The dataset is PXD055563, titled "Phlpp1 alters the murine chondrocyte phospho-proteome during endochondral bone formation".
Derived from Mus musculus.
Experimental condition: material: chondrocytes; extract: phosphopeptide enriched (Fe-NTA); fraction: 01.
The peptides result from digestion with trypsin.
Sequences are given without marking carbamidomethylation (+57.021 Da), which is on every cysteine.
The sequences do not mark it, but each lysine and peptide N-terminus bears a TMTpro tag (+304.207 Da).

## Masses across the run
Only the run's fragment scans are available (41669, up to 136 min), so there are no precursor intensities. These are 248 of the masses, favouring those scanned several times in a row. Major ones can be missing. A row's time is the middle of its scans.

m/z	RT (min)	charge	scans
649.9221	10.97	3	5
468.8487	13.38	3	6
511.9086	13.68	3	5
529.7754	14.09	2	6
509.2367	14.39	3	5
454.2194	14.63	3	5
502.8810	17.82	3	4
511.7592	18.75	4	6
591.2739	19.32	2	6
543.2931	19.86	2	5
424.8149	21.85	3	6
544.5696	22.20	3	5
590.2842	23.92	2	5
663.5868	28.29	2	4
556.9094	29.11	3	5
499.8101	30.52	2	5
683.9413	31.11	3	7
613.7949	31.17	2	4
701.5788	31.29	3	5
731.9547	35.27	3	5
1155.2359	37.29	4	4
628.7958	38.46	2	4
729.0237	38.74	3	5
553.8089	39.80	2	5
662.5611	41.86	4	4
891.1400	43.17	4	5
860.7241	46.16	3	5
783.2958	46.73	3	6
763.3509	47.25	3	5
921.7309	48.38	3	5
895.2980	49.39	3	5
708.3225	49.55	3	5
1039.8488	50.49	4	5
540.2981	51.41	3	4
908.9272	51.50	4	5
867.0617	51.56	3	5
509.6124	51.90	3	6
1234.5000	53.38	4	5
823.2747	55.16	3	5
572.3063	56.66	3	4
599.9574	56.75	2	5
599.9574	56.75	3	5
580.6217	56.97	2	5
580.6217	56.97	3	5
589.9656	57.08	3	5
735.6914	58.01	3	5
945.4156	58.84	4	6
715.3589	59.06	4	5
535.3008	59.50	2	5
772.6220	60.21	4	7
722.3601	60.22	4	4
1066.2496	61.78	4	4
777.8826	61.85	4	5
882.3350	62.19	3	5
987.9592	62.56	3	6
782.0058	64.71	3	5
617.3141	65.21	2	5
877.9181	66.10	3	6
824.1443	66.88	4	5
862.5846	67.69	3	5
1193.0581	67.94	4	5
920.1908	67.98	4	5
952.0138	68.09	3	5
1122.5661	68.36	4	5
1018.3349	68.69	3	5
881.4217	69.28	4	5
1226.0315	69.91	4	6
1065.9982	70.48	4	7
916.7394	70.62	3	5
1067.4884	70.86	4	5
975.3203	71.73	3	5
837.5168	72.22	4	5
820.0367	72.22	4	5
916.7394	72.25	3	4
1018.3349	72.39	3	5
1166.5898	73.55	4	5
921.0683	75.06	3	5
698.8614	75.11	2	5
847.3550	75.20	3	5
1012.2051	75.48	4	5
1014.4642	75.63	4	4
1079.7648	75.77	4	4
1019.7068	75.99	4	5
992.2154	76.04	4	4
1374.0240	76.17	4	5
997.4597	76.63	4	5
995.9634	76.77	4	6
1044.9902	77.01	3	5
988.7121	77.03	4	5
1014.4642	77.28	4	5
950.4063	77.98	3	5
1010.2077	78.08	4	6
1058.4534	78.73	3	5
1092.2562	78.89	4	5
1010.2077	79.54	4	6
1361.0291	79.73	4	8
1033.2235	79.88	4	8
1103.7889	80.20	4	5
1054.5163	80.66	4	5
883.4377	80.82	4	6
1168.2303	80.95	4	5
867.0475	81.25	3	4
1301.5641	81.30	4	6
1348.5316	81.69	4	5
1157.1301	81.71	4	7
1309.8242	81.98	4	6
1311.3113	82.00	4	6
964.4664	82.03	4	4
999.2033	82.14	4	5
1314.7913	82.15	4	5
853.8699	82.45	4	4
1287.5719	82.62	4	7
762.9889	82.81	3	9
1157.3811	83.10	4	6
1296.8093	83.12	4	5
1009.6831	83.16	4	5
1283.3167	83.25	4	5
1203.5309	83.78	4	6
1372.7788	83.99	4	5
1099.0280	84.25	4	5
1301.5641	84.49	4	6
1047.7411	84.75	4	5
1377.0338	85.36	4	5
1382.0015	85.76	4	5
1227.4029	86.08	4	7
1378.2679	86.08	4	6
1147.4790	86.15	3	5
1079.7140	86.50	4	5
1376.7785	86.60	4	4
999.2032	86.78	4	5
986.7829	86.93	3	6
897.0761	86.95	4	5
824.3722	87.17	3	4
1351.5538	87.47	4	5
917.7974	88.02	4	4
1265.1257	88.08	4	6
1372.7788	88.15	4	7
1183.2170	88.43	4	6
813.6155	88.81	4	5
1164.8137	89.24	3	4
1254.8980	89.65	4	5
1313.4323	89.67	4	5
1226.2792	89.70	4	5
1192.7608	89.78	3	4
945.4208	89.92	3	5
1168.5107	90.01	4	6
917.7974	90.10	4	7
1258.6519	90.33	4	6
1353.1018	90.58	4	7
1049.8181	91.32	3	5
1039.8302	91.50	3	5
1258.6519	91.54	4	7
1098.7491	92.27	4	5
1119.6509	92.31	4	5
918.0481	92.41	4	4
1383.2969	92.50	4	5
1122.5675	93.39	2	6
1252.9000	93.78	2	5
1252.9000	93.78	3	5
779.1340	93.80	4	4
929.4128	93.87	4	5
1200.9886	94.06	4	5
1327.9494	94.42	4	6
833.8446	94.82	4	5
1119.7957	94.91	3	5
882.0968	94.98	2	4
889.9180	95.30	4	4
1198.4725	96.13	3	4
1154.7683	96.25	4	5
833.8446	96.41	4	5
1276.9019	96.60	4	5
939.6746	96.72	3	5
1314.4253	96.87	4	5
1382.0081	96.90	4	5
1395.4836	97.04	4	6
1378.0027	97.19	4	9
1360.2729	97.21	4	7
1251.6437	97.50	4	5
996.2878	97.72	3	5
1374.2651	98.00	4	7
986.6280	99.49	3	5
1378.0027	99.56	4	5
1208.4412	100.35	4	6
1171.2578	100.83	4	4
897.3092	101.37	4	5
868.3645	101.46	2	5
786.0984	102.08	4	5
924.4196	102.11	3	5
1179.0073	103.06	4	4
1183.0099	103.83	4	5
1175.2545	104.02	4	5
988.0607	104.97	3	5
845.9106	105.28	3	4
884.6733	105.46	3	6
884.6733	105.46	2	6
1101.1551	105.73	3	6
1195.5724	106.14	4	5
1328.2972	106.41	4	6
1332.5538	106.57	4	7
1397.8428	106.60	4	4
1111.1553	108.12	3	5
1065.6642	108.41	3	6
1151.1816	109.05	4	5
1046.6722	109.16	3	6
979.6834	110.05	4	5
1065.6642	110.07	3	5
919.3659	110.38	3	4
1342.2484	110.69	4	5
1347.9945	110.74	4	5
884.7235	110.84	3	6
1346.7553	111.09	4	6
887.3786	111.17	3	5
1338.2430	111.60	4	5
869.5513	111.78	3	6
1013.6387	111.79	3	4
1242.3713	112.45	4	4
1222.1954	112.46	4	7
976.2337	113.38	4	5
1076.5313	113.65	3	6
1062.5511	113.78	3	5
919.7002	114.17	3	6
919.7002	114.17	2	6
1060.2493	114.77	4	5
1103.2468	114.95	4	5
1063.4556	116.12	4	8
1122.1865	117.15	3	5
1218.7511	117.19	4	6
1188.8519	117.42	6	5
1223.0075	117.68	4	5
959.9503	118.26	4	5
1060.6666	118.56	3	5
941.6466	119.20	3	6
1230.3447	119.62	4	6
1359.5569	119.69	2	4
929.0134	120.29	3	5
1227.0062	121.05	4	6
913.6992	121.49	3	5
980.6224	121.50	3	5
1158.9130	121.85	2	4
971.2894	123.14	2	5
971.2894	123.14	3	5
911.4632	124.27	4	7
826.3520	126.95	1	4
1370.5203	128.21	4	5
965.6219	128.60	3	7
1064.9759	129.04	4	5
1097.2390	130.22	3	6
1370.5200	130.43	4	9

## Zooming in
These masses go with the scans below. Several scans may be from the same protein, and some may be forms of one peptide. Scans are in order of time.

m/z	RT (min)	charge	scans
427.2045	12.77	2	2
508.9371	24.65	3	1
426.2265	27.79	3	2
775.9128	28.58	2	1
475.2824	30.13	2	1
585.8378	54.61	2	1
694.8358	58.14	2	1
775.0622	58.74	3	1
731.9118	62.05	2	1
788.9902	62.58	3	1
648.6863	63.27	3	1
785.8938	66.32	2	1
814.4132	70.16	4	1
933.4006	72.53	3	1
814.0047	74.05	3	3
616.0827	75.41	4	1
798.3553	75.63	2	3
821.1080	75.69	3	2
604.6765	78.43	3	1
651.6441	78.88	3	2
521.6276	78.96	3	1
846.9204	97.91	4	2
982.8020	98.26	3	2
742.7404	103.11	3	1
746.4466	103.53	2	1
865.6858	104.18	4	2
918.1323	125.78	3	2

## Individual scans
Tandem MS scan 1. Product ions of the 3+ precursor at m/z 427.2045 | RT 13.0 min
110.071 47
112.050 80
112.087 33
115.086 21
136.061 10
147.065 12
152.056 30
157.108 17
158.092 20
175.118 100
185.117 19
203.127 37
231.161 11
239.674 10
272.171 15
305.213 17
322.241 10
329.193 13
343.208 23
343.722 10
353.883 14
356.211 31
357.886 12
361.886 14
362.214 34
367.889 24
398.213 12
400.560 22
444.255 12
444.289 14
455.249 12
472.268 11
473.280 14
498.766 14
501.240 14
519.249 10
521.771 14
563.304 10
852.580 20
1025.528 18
Match: no peptide assigned

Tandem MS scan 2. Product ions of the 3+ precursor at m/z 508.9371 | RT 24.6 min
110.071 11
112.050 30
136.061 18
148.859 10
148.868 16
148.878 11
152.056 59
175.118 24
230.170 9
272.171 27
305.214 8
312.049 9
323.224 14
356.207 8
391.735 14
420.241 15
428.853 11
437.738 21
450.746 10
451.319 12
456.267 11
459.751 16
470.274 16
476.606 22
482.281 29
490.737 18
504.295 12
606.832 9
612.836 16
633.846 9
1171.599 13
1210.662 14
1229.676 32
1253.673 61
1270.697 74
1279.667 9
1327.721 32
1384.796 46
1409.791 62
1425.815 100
Match: DRS(ph)PIRGSPR 0.80; alternatively DRSPIRGS(ph)PR 0.10
Positional isomers that this scan does not fully resolve.
From: Nuclear receptor coactivator 5 (Ncoa5, Q91W39)
What each peak is for the first candidate: 272.171 is y2 | 175.118 is y1 | 420.241 is b1 | 391.735 is y7++ | 504.295 is y9-H3PO4++ | 305.214 is intact tag

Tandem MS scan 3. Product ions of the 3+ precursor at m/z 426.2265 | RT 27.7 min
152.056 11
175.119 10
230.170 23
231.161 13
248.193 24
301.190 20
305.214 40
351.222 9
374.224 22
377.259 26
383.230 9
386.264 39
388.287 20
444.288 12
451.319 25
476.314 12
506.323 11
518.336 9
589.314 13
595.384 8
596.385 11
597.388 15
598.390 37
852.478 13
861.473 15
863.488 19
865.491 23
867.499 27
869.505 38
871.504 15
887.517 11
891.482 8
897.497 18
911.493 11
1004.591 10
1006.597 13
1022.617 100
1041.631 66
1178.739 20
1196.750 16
Match: unidentified

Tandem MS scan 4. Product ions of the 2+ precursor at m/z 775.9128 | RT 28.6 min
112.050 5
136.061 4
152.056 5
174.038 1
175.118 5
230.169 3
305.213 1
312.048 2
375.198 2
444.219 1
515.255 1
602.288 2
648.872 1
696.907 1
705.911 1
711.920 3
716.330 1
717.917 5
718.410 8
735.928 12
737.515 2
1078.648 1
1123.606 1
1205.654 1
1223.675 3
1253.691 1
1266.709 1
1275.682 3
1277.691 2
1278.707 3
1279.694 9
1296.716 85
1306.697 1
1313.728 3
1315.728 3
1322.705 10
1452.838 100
Match: KNSAS(ph)AER 0.90
From: RNA-binding protein 15 (Rbm15, Q0VBL3)
What each peak is: 175.118 is y1 | 1278.707 is b7-H3PO4 | 375.198 is y3 | 602.288 is y6-H3PO4 | 737.515 is b1 | 1078.648 is b5-H3PO4 | 305.213 is intact tag | 515.255 is y5-H3PO4 | 444.219 is y4-H3PO4 | 716.330 is y7-H3PO4

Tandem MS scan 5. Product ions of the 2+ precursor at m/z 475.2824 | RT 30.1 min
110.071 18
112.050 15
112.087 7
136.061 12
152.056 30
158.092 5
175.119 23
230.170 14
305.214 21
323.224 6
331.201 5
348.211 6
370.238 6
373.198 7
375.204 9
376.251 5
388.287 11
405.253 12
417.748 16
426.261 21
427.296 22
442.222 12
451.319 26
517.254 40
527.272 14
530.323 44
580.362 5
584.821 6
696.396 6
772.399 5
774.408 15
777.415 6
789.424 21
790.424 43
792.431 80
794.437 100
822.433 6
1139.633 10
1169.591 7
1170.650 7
Match: unknown

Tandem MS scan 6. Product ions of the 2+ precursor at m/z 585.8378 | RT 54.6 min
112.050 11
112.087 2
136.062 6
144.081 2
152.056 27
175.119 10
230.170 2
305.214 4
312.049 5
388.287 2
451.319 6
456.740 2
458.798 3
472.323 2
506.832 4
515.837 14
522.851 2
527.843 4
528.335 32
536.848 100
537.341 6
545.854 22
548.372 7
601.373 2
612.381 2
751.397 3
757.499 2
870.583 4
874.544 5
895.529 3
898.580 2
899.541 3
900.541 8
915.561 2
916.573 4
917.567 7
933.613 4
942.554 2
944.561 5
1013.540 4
Match: RAS(ph)AILR 0.98
From: Large ribosomal subunit protein eL28 (Rpl28, P41105)
What each peak is: 536.848 is parent-H3PO4++ | 175.119 is y1 | 305.214 is intact tag | 472.323 is y4 | 601.373 is b3-H3PO4 | 612.381 is y6-H3PO4 | 112.087 is R-NH3 immonium | 898.580 is b6-H3PO4

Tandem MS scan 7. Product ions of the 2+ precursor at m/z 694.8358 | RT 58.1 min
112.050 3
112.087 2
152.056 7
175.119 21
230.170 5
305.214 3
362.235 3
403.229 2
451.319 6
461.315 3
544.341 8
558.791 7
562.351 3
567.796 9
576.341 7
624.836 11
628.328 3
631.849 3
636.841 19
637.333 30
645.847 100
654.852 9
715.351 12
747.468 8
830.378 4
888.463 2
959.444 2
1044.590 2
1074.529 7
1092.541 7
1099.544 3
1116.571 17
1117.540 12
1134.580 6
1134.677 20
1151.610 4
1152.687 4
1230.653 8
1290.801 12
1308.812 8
Match: RDGWS(ph)LDR 0.99
From: RNA-binding protein 15 (Rbm15, Q0VBL3)
What each peak is: 645.847 is parent-H3PO4++ | 175.119 is y1 | 1116.571 is b7-H3PO4 | 715.351 is y6-H3PO4 | 576.341 is b2 | 558.791 is b7-H3PO4++ | 830.378 is y7-H3PO4 | 305.214 is intact tag | 461.315 is b1 | 888.463 is b5-H3PO4 | 403.229 is y3 | 112.087 is R-NH3 immonium

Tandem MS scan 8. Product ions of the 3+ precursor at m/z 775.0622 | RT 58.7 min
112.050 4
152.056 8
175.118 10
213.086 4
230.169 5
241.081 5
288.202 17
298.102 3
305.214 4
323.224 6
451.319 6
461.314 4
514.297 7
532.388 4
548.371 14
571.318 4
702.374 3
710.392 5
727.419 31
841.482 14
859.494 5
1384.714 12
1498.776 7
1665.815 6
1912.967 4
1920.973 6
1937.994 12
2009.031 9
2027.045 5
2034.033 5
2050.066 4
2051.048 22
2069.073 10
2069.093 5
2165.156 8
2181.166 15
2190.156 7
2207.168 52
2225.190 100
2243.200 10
Match: RVPS(ph)DSSLGTPDGRPELR 0.35; alternatively RVPSDSSLGT(ph)PDGRPELR 0.20; alternatively RVPSDS(ph)SLGTPDGRPELR 0.20; alternatively RVPSDSS(ph)LGTPDGRPELR 0.15
Positional isomers that this scan does not fully resolve.
From: Cdc42-interacting protein 4 (Trip10, Q8CJ53)
What each peak is for the first candidate: 727.419 is y6 | 288.202 is y2 | 841.482 is b5-H3PO4 | 1937.994 is b16-H3PO4 | 1384.714 is y13 | 175.118 is y1 | 514.297 is y4 | 1498.776 is b12-H3PO4 | 1665.815 is y16-H3PO4 | 710.392 is y6-NH3 | 461.314 is b1 | 305.214 is intact tag | 532.388 is a2

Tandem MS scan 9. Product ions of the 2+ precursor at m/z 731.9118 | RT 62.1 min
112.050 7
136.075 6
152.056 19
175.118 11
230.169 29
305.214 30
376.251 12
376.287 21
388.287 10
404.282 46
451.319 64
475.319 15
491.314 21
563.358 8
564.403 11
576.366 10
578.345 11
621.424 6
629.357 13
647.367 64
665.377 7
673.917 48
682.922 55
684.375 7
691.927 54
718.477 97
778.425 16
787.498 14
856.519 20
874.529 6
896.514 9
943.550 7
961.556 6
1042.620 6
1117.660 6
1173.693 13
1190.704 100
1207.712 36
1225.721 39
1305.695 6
Match: VSSS(ph)PGIK 0.99
From: ETS-related transcription factor Elf-1 (Elf1, Q60775)
What each peak is: 718.477 is y4 | 451.319 is y1 | 647.367 is b4-H3PO4 | 682.922 is parent-H3PO4++ | 404.282 is b1 | 305.214 is intact tag | 491.314 is b2 | 376.287 is a1 | 787.498 is y5-H3PO4 | 578.345 is b3 | 564.403 is y2 | 621.424 is y3 | 874.529 is y6-H3PO4 | 961.556 is y7-H3PO4

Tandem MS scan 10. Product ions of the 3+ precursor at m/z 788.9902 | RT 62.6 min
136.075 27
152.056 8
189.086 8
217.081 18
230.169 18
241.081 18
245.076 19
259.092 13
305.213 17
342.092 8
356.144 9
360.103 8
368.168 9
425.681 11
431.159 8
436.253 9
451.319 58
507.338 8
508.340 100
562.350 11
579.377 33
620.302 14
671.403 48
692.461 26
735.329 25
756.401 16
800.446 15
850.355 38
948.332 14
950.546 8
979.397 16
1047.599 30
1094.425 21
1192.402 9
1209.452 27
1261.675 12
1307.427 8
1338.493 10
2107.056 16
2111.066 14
Match: MS(ph)DDDEDDEEEYGK 0.99
From: Transcription elongation factor SPT6 (Supt6h, Q62383)
What each peak is: 508.340 is y2 | 451.319 is y1 | 671.403 is y3 | 850.355 is b5-H3PO4 | 136.075 is Y immonium | 1209.452 is b8-H3PO4 | 735.329 is b4-H3PO4 | 1094.425 is b7-H3PO4 | 245.076 is DE internal | 241.081 is EE-H2O internal | 217.081 is DE-CO internal | 305.213 is intact tag | 979.397 is b6-H3PO4 | 800.446 is y4 | 620.302 is b3-H3PO4 | 948.332 is b5 | 259.092 is EE internal | 1338.493 is b9-H3PO4 | 1192.402 is b7 | 436.253 is b1 | 1307.427 is b8 | 342.092 is DDE-H2O internal | 360.103 is DDE internal

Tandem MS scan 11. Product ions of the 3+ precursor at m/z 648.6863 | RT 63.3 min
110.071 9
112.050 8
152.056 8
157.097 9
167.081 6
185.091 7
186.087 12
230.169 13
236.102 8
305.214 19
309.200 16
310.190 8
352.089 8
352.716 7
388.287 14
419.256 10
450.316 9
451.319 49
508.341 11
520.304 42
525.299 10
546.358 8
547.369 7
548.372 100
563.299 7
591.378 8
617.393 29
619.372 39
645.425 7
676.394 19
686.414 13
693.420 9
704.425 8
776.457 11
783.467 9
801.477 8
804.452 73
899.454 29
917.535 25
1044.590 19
Match: NTVGQLQPSS(ph)PK 0.98
From: Eukaryotic translation initiation factor 2-alpha kinase 3 (Eif2ak3, Q9Z2B5)
What each peak is: 548.372 is y2 | 804.452 is b5 | 451.319 is y1 | 520.304 is b2 | 619.372 is b3 | 899.454 is y5 | 617.393 is y3-H3PO4 | 917.535 is b6 | 305.214 is intact tag | 676.394 is b4 | 309.200 is y3-H3PO4++ | 186.087 is GQ internal | 776.457 is a5 | 419.256 is b1 | 157.097 is VG internal | 591.378 is a3 | 801.477 is y5-H3PO4 | 704.425 is y4-H3PO4 | 352.089 is PSS(ph) internal | 352.716 is y4-H3PO4++ | 185.091 is PS internal | 167.081 is PS-H2O internal

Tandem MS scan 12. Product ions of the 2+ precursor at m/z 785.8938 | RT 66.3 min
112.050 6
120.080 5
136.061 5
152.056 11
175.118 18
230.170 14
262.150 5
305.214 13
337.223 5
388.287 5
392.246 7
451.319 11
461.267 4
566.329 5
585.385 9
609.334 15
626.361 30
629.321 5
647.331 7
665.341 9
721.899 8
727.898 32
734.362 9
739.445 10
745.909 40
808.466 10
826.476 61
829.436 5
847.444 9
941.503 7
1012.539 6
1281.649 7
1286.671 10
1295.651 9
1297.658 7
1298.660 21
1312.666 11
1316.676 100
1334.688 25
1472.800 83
Match: SS(ph)ADSLPGPISR 0.98
From: Nuclear receptor coactivator 5 (Ncoa5, Q91W39)
What each peak is: 826.476 is y8 | 626.361 is y6 | 175.118 is y1 | 609.334 is y6-NH3 | 305.214 is intact tag | 739.445 is y7 | 808.466 is y8-H2O | 847.444 is b6-H3PO4 | 734.362 is b5-H3PO4 | 941.503 is y9 | 392.246 is b1 | 647.331 is b4-H3PO4 | 1012.539 is y10 | 262.150 is y2 | 461.267 is b2-H3PO4

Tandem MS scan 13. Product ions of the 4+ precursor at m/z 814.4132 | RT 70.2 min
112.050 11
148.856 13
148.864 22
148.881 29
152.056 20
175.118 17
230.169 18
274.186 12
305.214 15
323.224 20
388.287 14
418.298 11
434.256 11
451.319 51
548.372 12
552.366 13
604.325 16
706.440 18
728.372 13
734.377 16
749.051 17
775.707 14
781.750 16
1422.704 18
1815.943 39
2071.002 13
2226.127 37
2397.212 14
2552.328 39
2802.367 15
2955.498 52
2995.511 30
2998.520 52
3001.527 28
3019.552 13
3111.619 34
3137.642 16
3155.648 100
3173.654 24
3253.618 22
Match: ETS(ph)PTRGEPVPAWEGKSPEQEVR 0.40; alternatively ET(ph)SPTRGEPVPAWEGKSPEQEVR 0.15; alternatively ETSPTRGEPVPAWEGKS(ph)PEQEVR 0.05
Positional isomers that this scan does not fully resolve.
From: Microtubule-associated protein 1A (Map1a, Q9QYR6), if the peptide is right
What each peak is for the first candidate: 175.118 is y1 | 604.325 is b3-H3PO4 | 305.214 is intact tag | 274.186 is y2 | 434.256 is b1

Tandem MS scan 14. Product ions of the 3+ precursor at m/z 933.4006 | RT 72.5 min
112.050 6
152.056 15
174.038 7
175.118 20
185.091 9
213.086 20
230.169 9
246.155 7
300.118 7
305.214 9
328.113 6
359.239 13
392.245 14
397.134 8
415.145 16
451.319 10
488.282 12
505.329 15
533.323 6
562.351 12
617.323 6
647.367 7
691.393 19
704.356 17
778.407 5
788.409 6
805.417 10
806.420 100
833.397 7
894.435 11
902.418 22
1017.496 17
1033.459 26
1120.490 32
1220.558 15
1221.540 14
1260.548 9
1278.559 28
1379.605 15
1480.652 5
Match: SLGEDPDSDTTGTSMS(ph)ESEELAR 0.98
From: Opioid growth factor receptor (Ogfr, Q99PG2)
What each peak is: 806.420 is b5 | 1120.490 is y10-H3PO4 | 1278.559 is y12-H3PO4 | 1033.459 is y9-H3PO4 | 902.418 is y8-H3PO4 | 175.118 is y1 | 213.086 is DP internal | 691.393 is b4 | 704.356 is y6 | 415.145 is DPDS internal | 505.329 is b2 | 1220.558 is b9 | 1379.605 is y13-H3PO4 | 1221.540 is y11-H3PO4 | 392.245 is b1 | 359.239 is y3 | 562.351 is b3 | 488.282 is y4 | 305.214 is intact tag | 185.091 is DP-CO internal | 300.118 is PDS internal | 833.397 is y7 | 246.155 is y2 | 617.323 is y5 | 788.409 is b5-H2O | 328.113 is DPD internal | 1480.652 is y14-H3PO4

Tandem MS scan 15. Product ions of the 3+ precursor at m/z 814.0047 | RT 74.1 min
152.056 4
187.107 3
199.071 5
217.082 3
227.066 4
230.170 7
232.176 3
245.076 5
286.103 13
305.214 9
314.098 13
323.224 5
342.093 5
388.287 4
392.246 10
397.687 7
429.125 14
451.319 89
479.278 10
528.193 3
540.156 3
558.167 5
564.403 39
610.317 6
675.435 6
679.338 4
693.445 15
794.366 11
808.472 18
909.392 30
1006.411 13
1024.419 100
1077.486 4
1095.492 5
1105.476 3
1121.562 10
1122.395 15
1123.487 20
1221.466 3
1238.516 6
Match: SSMS(ph)DDDVDS(ph)EDELK 0.99
From: Nucleolar protein 8 (Nol8, Q3UHX0)
What each peak is: 1024.419 is b7-H3PO4 | 451.319 is y1 | 564.403 is y2 | 909.392 is b6-H3PO4 | 1123.487 is b8-H3PO4 | 808.472 is y4 | 693.445 is y3 | 1122.395 is b7 | 794.366 is b5-H3PO4 | 392.246 is b1 | 1121.562 is y7-H3PO4 | 479.278 is b2 | 305.214 is intact tag | 675.435 is y3-H2O | 1238.516 is b9-H3PO4 | 610.317 is b3 | 245.076 is ED internal | 227.066 is ED-H2O internal | 679.338 is b4-H3PO4 | 1221.466 is b8 | 217.082 is ED-CO internal

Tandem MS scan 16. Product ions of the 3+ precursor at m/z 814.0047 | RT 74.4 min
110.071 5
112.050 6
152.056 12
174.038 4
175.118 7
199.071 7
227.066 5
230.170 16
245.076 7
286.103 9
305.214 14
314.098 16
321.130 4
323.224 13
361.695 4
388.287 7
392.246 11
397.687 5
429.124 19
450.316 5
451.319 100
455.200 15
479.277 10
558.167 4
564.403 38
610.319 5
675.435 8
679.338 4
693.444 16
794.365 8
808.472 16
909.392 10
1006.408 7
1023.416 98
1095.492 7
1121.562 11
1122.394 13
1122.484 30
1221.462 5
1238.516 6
The same precursor as scan 15 and at about the same time. The peaks in common include that scan's b2, b3, b7, b8, y1, y2, y3 and y4.
Match: SSMS(ph)DDDVDS(ph)EDELK 0.99
From: Nucleolar protein 8 (Nol8, Q3UHX0)
What each peak is: 451.319 is y1 | 564.403 is y2 | 693.444 is y3 | 808.472 is y4 | 305.214 is intact tag | 1122.394 is b7 | 1121.562 is y7-H3PO4 | 392.246 is b1 | 909.392 is b6-H3PO4 | 479.277 is b2 | 794.365 is b5-H3PO4 | 675.435 is y3-H2O | 245.076 is ED internal | 1238.516 is b9-H3PO4 | 610.319 is b3 | 227.066 is ED-H2O internal | 1221.462 is b8 | 679.338 is b4-H3PO4

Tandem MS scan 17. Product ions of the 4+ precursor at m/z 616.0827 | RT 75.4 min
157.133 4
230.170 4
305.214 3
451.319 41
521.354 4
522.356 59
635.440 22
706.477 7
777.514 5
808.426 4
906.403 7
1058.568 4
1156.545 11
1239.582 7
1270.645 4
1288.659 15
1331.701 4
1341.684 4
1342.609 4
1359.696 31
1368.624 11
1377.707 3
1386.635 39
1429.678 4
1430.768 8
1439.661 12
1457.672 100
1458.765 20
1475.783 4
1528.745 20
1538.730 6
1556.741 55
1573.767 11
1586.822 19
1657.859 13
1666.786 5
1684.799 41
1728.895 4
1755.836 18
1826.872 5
Match: YRS(ph)DIHTEAVQAALAK 0.98
From: Disco-interacting protein 2 homolog B (Dip2b, Q3UH60)
What each peak is: 1457.672 is b9 | 522.356 is y2 | 1556.741 is b10 | 1684.799 is b11 | 451.319 is y1 | 1386.635 is b8 | 1359.696 is b9-H3PO4 | 635.440 is y3 | 1458.765 is b10-H3PO4 | 1528.745 is a10 | 1586.822 is b11-H3PO4 | 1755.836 is b12 | 1288.659 is b8-H3PO4 | 1657.859 is b12-H3PO4 | 1439.661 is b9-H2O | 1368.624 is b8-H2O | 1156.545 is b6 | 706.477 is y4 | 906.403 is b4 | 1239.582 is b7-H2O | 1538.730 is b10-H2O | 1826.872 is b13 | 1666.786 is b11-H2O | 777.514 is y5 | 1058.568 is b6-H3PO4 | 1728.895 is b13-H3PO4 | 1429.678 is a9 | 808.426 is b4-H3PO4 | 305.214 is intact tag

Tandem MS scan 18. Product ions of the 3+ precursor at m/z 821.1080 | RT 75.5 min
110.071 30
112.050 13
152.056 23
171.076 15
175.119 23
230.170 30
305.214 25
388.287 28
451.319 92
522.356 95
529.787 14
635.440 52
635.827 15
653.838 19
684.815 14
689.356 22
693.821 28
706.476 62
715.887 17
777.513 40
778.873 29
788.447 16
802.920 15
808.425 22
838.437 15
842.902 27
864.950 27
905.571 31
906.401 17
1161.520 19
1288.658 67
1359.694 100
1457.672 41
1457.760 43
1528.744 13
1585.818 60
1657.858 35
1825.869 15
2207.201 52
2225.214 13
The same neutral mass as scan 17, in a different charge state and at about the same time. The peaks in common include scan 17's b4, b9, y1, y2, y3, y4 and y5.
Match: YRS(ph)DIHTEAVQAALAK 0.99
From: Disco-interacting protein 2 homolog B (Dip2b, Q3UH60)
What each peak is: 1359.694 is b9-H3PO4 | 522.356 is y2 | 451.319 is y1 | 1288.658 is b8-H3PO4 | 706.476 is y4 | 635.440 is y3 | 1457.672 is b9 | 777.513 is y5 | 1657.858 is b12-H3PO4 | 905.571 is y6 | 110.071 is H immonium | 778.873 is b10++ | 693.821 is b8++ | 842.902 is b11++ | 864.950 is b13-H3PO4++ | 305.214 is intact tag | 808.425 is b4-H3PO4 | 906.401 is b4 | 788.447 is parent-H3PO4+++ | 529.787 is b6-H3PO4++ | 684.815 is b8-H2O++

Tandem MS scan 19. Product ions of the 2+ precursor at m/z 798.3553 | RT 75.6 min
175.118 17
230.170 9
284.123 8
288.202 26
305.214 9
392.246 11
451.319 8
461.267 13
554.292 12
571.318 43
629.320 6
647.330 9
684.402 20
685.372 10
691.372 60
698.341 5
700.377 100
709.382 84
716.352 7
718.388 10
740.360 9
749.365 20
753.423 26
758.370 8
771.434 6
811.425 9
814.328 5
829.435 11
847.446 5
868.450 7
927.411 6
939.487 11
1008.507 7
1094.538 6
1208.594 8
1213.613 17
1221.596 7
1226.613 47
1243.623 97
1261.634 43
Match: SS(ph)ADS(ph)LPGELR 0.98
From: a variant or close relative of Nuclear receptor coactivator 5 (Ncoa5, Q91W39)
What each peak is: 571.318 is y5 | 753.423 is y7-H3PO4 | 288.202 is y2 | 749.365 is parent-H3PO4++ | 684.402 is y6 | 175.118 is y1 | 461.267 is b2-H3PO4 | 554.292 is y5-NH3 | 939.487 is y9-H3PO4 | 392.246 is b1 | 305.214 is intact tag | 647.330 is b4-H3PO4 | 284.123 is PGE internal | 868.450 is y8-H3PO4 | 927.411 is b6-H3PO4 | 814.328 is b5-H3PO4

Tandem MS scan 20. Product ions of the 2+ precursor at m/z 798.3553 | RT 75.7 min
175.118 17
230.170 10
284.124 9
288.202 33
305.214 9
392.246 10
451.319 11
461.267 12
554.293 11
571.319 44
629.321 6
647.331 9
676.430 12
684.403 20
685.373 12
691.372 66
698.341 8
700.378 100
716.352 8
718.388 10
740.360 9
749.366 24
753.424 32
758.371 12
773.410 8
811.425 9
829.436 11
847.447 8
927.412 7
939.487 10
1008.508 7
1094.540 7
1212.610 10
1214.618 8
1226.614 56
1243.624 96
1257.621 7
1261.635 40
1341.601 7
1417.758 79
The same precursor as scan 19 and at about the same time. Shared peaks include scan 19's b1, y1, y2, y5 and y6.
Match: SS(ph)ADS(ph)LPGELR 0.98
From: a variant or close relative of Nuclear receptor coactivator 5 (Ncoa5, Q91W39)
What each peak is: 571.319 is y5 | 288.202 is y2 | 753.424 is y7-H3PO4 | 749.366 is parent-H3PO4++ | 684.403 is y6 | 175.118 is y1 | 461.267 is b2-H3PO4 | 554.293 is y5-NH3 | 939.487 is y9-H3PO4 | 392.246 is b1 | 284.124 is PGE internal | 305.214 is intact tag | 647.331 is b4-H3PO4 | 927.412 is b6-H3PO4

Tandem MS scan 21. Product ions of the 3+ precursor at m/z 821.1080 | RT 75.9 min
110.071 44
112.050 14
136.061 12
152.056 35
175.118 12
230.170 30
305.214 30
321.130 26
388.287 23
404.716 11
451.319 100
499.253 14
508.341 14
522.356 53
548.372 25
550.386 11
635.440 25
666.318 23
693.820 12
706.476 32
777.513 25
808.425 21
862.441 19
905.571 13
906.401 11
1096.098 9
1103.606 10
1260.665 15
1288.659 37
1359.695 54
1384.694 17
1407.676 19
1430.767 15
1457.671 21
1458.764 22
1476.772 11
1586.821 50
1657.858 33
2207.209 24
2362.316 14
The same precursor as scan 18 and at about the same time. Recurring here: that scan's b8++, b9, y1, y2, y3, y4, y5 and y6.
Match: YRS(ph)DIHTEAVQAALAK 0.99
From: Disco-interacting protein 2 homolog B (Dip2b, Q3UH60)
What each peak is: 451.319 is y1 | 1359.695 is b9-H3PO4 | 522.356 is y2 | 1586.821 is b11-H3PO4 | 110.071 is H immonium | 1288.659 is b8-H3PO4 | 1657.858 is b12-H3PO4 | 706.476 is y4 | 305.214 is intact tag | 777.513 is y5 | 635.440 is y3 | 1458.764 is b10-H3PO4 | 808.425 is b4-H3PO4 | 1457.671 is b9 | 905.571 is y6 | 693.820 is b8++ | 906.401 is b4 | 404.716 is b4-H3PO4++

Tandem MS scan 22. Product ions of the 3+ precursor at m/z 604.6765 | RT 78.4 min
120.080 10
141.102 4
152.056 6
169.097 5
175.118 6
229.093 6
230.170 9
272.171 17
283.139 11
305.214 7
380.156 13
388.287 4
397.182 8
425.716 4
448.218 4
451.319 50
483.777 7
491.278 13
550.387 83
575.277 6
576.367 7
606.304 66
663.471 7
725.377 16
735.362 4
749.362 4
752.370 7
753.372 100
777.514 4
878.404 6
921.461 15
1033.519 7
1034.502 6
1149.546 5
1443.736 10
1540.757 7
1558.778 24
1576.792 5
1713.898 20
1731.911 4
Match: GEDFPANNIVK 0.99
From: Translocon-associated protein subunit alpha (Ssr1, Q9CY50)
What each peak is: 753.372 is b4 | 550.387 is y2 | 606.304 is b3 | 451.319 is y1 | 725.377 is a4 | 921.461 is b6 | 491.278 is b2 | 283.139 is PAN internal | 120.080 is F immonium | 397.182 is PANN internal | 305.214 is intact tag | 663.471 is y3 | 229.093 is NN internal | 169.097 is PA internal | 1149.546 is b8 | 735.362 is b4-H2O | 141.102 is PA-CO internal | 777.514 is y4

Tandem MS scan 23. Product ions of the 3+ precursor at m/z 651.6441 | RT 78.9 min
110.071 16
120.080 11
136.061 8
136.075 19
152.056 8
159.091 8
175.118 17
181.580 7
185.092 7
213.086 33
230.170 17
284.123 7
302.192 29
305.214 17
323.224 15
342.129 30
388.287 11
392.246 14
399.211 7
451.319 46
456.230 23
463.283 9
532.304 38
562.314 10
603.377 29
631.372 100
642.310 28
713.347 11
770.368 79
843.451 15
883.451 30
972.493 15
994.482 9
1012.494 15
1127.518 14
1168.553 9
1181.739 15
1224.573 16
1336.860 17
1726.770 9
Match: SAS(ph)VPDELGAWGHSR 0.99
From: EEIG family member 2 (Eeig2, Q8BQS4)
What each peak is: 631.372 is b4-H3PO4 | 770.368 is y7 | 532.304 is b3-H3PO4 | 213.086 is PD internal | 342.129 is PDE internal | 883.451 is y8 | 642.310 is y5 | 456.230 is y4 | 175.118 is y1 | 305.214 is intact tag | 1224.573 is y11 | 110.071 is H immonium | 1012.494 is y9 | 843.451 is b6-H3PO4 | 972.493 is b7-H3PO4 | 392.246 is b1 | 1127.518 is y10 | 713.347 is y6 | 463.283 is b2 | 994.482 is y9-H2O | 159.091 is W immonium | 399.211 is y3 | 185.092 is PD-CO internal

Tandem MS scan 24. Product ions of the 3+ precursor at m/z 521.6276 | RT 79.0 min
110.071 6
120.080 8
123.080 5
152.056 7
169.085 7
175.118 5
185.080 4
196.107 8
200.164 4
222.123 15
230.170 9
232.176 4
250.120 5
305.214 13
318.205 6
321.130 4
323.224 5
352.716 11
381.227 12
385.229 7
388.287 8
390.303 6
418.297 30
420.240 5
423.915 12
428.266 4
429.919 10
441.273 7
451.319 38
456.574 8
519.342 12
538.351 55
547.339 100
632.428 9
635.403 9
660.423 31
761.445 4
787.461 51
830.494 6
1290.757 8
Match: LEITS(ph)PSK 0.85
From: RIKEN cDNA 2610021A01 gene (2610021A01Rik, E9Q0Q3)
What each peak is: 547.339 is b2 | 538.351 is y2 | 451.319 is y1 | 660.423 is b3 | 418.297 is b1 | 305.214 is intact tag | 519.342 is a2 | 352.716 is y4-H3PO4++ | 632.428 is a3 | 635.403 is y3 | 318.205 is y3++ | 830.494 is b5-H3PO4 | 390.303 is a1

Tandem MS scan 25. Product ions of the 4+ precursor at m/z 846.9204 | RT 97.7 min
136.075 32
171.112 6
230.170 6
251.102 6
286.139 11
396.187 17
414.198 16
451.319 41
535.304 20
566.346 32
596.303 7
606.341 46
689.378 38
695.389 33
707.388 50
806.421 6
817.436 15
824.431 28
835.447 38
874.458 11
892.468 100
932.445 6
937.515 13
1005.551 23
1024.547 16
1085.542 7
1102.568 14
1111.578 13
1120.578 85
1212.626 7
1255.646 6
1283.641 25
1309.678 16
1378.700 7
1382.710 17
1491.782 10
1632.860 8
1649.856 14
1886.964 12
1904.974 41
Match: TEATQGLDYVPSAGTIS(ph)PTSSLEEDK 0.95
From: Microtubule-associated protein 1A (Map1a, Q9QYR6)
What each peak is: 892.468 is b6 | 1120.578 is b8 | 707.388 is b4 | 606.341 is b3 | 1904.974 is y16-H3PO4 | 451.319 is y1 | 835.447 is b5 | 689.378 is b4-H2O | 695.389 is y3 | 566.346 is y2 | 136.075 is Y immonium | 824.431 is y4 | 1283.641 is b9 | 1005.551 is b7 | 535.304 is b2 | 1382.710 is b10 | 1309.678 is y9 | 414.198 is QGLD internal | 1024.547 is y6 | 817.436 is b5-H2O | 1102.568 is b8-H2O | 1649.856 is y13-H3PO4 | 937.515 is y5 | 1111.578 is y7 | 874.458 is b6-H2O | 286.139 is GLD internal | 1491.782 is y11-H3PO4 | 1378.700 is y10-H3PO4 | 1212.626 is y8 | 171.112 is GL internal | 1255.646 is a9 | 806.421 is y4-H2O

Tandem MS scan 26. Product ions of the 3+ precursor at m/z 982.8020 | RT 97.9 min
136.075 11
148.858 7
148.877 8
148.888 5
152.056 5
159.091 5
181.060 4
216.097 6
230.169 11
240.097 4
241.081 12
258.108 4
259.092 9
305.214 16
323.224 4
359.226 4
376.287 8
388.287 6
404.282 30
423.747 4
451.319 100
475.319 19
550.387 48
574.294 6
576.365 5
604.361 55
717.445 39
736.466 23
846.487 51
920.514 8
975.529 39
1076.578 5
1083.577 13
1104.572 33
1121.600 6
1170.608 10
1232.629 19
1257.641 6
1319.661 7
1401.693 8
Match: VAELEEEQSQGSSSYS(ph)DWVK 0.98
From: Microtubule-associated protein 1A (Map1a, Q9QYR6)
What each peak is: 451.319 is y1 | 604.361 is b3 | 846.487 is b5 | 550.387 is y2 | 975.529 is b6 | 717.445 is b4 | 1104.572 is b7 | 404.282 is b1 | 736.466 is y3 | 1232.629 is b8 | 475.319 is b2 | 305.214 is intact tag | 1083.577 is y6-H3PO4 | 241.081 is EE-H2O internal | 136.075 is Y immonium | 1170.608 is y7-H3PO4 | 259.092 is EE internal | 920.514 is y5-H3PO4 | 1401.693 is y10-H3PO4 | 376.287 is a1 | 1319.661 is b9 | 1257.641 is y8-H3PO4 | 216.097 is QS internal | 159.091 is W immonium | 576.365 is a3 | 1076.578 is a7 | 240.097 is EQ-H2O internal | 258.108 is EQ internal

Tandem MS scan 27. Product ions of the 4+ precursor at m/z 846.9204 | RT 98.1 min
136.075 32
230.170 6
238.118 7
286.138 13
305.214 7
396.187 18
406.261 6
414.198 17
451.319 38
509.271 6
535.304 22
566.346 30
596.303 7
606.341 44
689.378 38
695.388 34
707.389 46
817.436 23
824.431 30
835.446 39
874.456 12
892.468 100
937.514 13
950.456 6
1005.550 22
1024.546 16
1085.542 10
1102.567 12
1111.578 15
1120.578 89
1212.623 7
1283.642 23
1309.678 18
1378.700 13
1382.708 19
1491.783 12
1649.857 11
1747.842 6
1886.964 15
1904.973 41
The same precursor as scan 25 and at about the same time. Shared peaks include scan 25's y2, y3, y4, y5, y6, y7, y8 and y9.
Match: TEATQGLDYVPSAGTIS(ph)PTSSLEEDK 0.95
From: Microtubule-associated protein 1A (Map1a, Q9QYR6)
What each peak is: 892.468 is b6 | 1120.578 is b8 | 707.389 is b4 | 606.341 is b3 | 1904.973 is y16-H3PO4 | 835.446 is b5 | 689.378 is b4-H2O | 451.319 is y1 | 695.388 is y3 | 136.075 is Y immonium | 824.431 is y4 | 566.346 is y2 | 817.436 is b5-H2O | 1283.642 is b9 | 535.304 is b2 | 1005.550 is b7 | 1382.708 is b10 | 1309.678 is y9 | 414.198 is QGLD internal | 1024.546 is y6 | 1111.578 is y7 | 1378.700 is y10-H3PO4 | 937.514 is y5 | 286.138 is GLD internal | 1102.567 is b8-H2O | 1491.783 is y11-H3PO4 | 874.456 is b6-H2O | 1649.857 is y13-H3PO4 | 1212.623 is y8 | 305.214 is intact tag | 1747.842 is y13 | 406.261 is b1

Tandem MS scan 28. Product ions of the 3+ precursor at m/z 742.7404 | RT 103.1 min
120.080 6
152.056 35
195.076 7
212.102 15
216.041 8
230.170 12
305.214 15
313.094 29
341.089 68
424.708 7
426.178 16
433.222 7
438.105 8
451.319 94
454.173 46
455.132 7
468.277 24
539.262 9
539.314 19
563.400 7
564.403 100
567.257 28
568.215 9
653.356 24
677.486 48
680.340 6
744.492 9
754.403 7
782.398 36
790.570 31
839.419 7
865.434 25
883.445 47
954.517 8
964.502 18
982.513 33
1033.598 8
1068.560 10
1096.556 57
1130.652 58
Match: YANETVNPY(ph)LIIK 0.99
From: Calpain-6 (Capn6, O35646)
What each peak is: 564.403 is y2 | 451.319 is y1 | 341.089 is PY(ph) internal | 1130.652 is y6 | 1096.556 is b7 | 677.486 is y3 | 883.445 is b5 | 454.173 is PY(ph)L internal | 782.398 is b4 | 982.513 is b6 | 790.570 is y4 | 313.094 is PY(ph)-CO internal | 567.257 is PY(ph)LI internal | 865.434 is b5-H2O | 653.356 is b3 | 468.277 is b1 | 539.314 is b2 | 964.502 is b6-H2O | 212.102 is NP internal | 305.214 is intact tag | 1068.560 is a7 | 568.215 is NPY(ph)L internal | 1033.598 is y5 | 954.517 is a6 | 216.041 is Y(ph) immonium | 754.403 is a4 | 455.132 is NPY(ph) internal | 680.340 is PY(ph)LII internal

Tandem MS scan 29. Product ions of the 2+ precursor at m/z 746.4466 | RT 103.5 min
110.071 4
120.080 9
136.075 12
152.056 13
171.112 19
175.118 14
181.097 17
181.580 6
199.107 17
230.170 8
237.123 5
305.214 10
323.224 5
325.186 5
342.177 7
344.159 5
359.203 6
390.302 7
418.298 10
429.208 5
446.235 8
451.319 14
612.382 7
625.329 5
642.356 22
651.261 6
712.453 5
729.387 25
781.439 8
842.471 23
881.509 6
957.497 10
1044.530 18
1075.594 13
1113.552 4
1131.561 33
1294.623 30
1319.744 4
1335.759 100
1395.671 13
Match: IFSEVPVQLR 0.90
From: Calpain-6 (Capn6, O35646)
What each peak is: 175.118 is y1 | 418.298 is b1 | 305.214 is intact tag | 120.080 is F immonium | 781.439 is b4 | 612.382 is y5 | 390.302 is a1

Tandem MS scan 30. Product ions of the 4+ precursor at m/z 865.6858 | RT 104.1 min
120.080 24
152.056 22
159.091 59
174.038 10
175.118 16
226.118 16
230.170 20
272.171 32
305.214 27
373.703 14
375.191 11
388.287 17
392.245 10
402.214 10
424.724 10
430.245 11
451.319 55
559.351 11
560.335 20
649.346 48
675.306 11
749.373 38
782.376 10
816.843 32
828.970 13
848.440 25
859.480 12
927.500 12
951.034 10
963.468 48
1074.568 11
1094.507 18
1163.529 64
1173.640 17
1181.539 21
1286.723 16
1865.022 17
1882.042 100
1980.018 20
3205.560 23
Match: SQNDVDMSWIPQETLNQINKAS(ph)PR 0.45; alternatively SQNDVDMSWIPQET(ph)LNQINKASPR 0.45
Positional isomers that this scan does not fully resolve.
From: Translocon-associated protein subunit alpha (Ssr1, Q9CY50)
What each peak is for the first candidate: 1882.042 is y14-H3PO4 | 1163.529 is b8-H2O | 159.091 is W immonium | 963.468 is b6 | 649.346 is y8++ | 749.373 is b4 | 272.171 is y2 | 305.214 is intact tag | 848.440 is b5 | 1181.539 is b8 | 1980.018 is y14 | 1094.507 is b7 | 226.118 is PQ internal | 175.118 is y1 | 828.970 is y12-H3PO4++ | 392.245 is b1

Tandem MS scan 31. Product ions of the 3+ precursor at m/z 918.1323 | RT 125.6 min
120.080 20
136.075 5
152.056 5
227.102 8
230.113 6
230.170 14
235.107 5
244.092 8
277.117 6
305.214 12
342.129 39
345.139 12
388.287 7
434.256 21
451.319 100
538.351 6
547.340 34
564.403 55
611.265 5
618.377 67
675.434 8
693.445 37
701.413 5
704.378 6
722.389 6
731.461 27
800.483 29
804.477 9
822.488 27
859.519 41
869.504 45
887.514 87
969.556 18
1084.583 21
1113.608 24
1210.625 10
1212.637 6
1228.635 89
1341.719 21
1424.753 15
Match: ELALSS(ph)PEDLTQDFEELK 0.55; alternatively ELALS(ph)SPEDLTQDFEELK 0.40
Positional isomers that this scan does not fully resolve.
From: Microtubule-associated protein 1A (Map1a, Q9QYR6)
What each peak is for the first candidate: 451.319 is y1 | 1228.635 is b9-H3PO4 | 887.514 is b6-H3PO4 | 618.377 is b3 | 564.403 is y2 | 342.129 is PED internal | 693.445 is y3 | 547.340 is b2 | 800.483 is b5-H2O | 822.488 is y4 | 731.461 is b4 | 1113.608 is b8-H3PO4 | 1341.719 is b10-H3PO4 | 434.256 is b1 | 1084.583 is y6 | 120.080 is F immonium | 969.556 is y5 | 345.139 is TQD internal | 305.214 is intact tag | 804.477 is y4-H2O | 675.434 is y3-H2O | 244.092 is QD internal | 227.102 is PE internal | 277.117 is FE internal | 230.113 is TQ internal | 1212.637 is y7

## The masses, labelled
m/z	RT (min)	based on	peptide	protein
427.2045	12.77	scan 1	unlabelled	-
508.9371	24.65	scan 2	DRS(ph)PIRGSPR (site uncertain)	Ncoa5
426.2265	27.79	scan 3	unlabelled	-
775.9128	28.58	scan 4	KNSAS(ph)AER	Rbm15
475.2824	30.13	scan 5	unlabelled	-
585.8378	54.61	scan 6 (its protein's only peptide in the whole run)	RAS(ph)AILR	Rpl28 (rests on one peptide)
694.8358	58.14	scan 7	RDGWS(ph)LDR	Rbm15
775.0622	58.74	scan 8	RVPS(ph)DSSLGTPDGRPELR (site uncertain)	Trip10
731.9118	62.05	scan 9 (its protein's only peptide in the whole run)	VSSS(ph)PGIK	Elf1 (rests on one peptide)
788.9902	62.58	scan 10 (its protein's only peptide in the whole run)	MS(ph)DDDEDDEEEYGK	Supt6h (rests on one peptide)
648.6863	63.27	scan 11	NTVGQLQPSS(ph)PK	Eif2ak3
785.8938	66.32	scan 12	SS(ph)ADSLPGPISR	Ncoa5
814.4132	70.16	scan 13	ETS(ph)PTRGEPVPAWEGKSPEQEVR (only a guess)	Map1a, if the peptide is right
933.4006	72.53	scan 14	SLGEDPDSDTTGTSMS(ph)ESEELAR	Ogfr
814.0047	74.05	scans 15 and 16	SSMS(ph)DDDVDS(ph)EDELK	Nol8
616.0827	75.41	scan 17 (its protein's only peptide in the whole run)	YRS(ph)DIHTEAVQAALAK	Dip2b (rests on one peptide)
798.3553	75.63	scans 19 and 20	SS(ph)ADS(ph)LPGELR	a variant or close relative of Ncoa5
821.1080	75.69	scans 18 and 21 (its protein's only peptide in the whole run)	YRS(ph)DIHTEAVQAALAK	Dip2b (rests on one peptide)
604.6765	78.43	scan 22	GEDFPANNIVK	Ssr1
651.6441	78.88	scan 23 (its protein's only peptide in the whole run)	SAS(ph)VPDELGAWGHSR	Eeig2 (rests on one peptide)
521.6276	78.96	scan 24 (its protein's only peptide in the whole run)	LEITS(ph)PSK	RIKEN cDNA 2610021A01 gene (E9Q0Q3) (rests on one peptide)
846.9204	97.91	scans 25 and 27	TEATQGLDYVPSAGTIS(ph)PTSSLEEDK	Map1a
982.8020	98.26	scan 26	VAELEEEQSQGSSSYS(ph)DWVK	Map1a
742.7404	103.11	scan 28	YANETVNPY(ph)LIIK	Capn6
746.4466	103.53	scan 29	IFSEVPVQLR	Capn6
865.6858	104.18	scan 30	SQNDVDMSWIPQETLNQINKAS(ph)PR (site uncertain)	Ssr1
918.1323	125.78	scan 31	ELALSS(ph)PEDLTQDFEELK (site uncertain)	Map1a

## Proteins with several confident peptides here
- Scans 2, 12, 19 and 20: 3 peptides of Nuclear receptor coactivator 5 (Ncoa5, Q91W39) or of its close relatives.
- Scans 4 and 7: 2 peptides of RNA-binding protein 15 (Rbm15, Q0VBL3). These scans cover residues 617-624 and 721-728 of its 962 residues.
- Scans 22 and 30: 2 peptides of Translocon-associated protein subunit alpha (Ssr1, Q9CY50). These scans cover residues 92-102 and 247-270 of its 286 residues.
- Scans 25, 26, 27 and 31: 3 peptides of Microtubule-associated protein 1A (Map1a, Q9QYR6). These scans cover residues 106-125, 522-539 and 879-904 of its 2776 residues. Scan 13 may belong here too.
- Scans 28 and 29: 2 peptides of Calpain-6 (Capn6, O35646). These scans cover residues 486-495 and 532-544 of its 641 residues.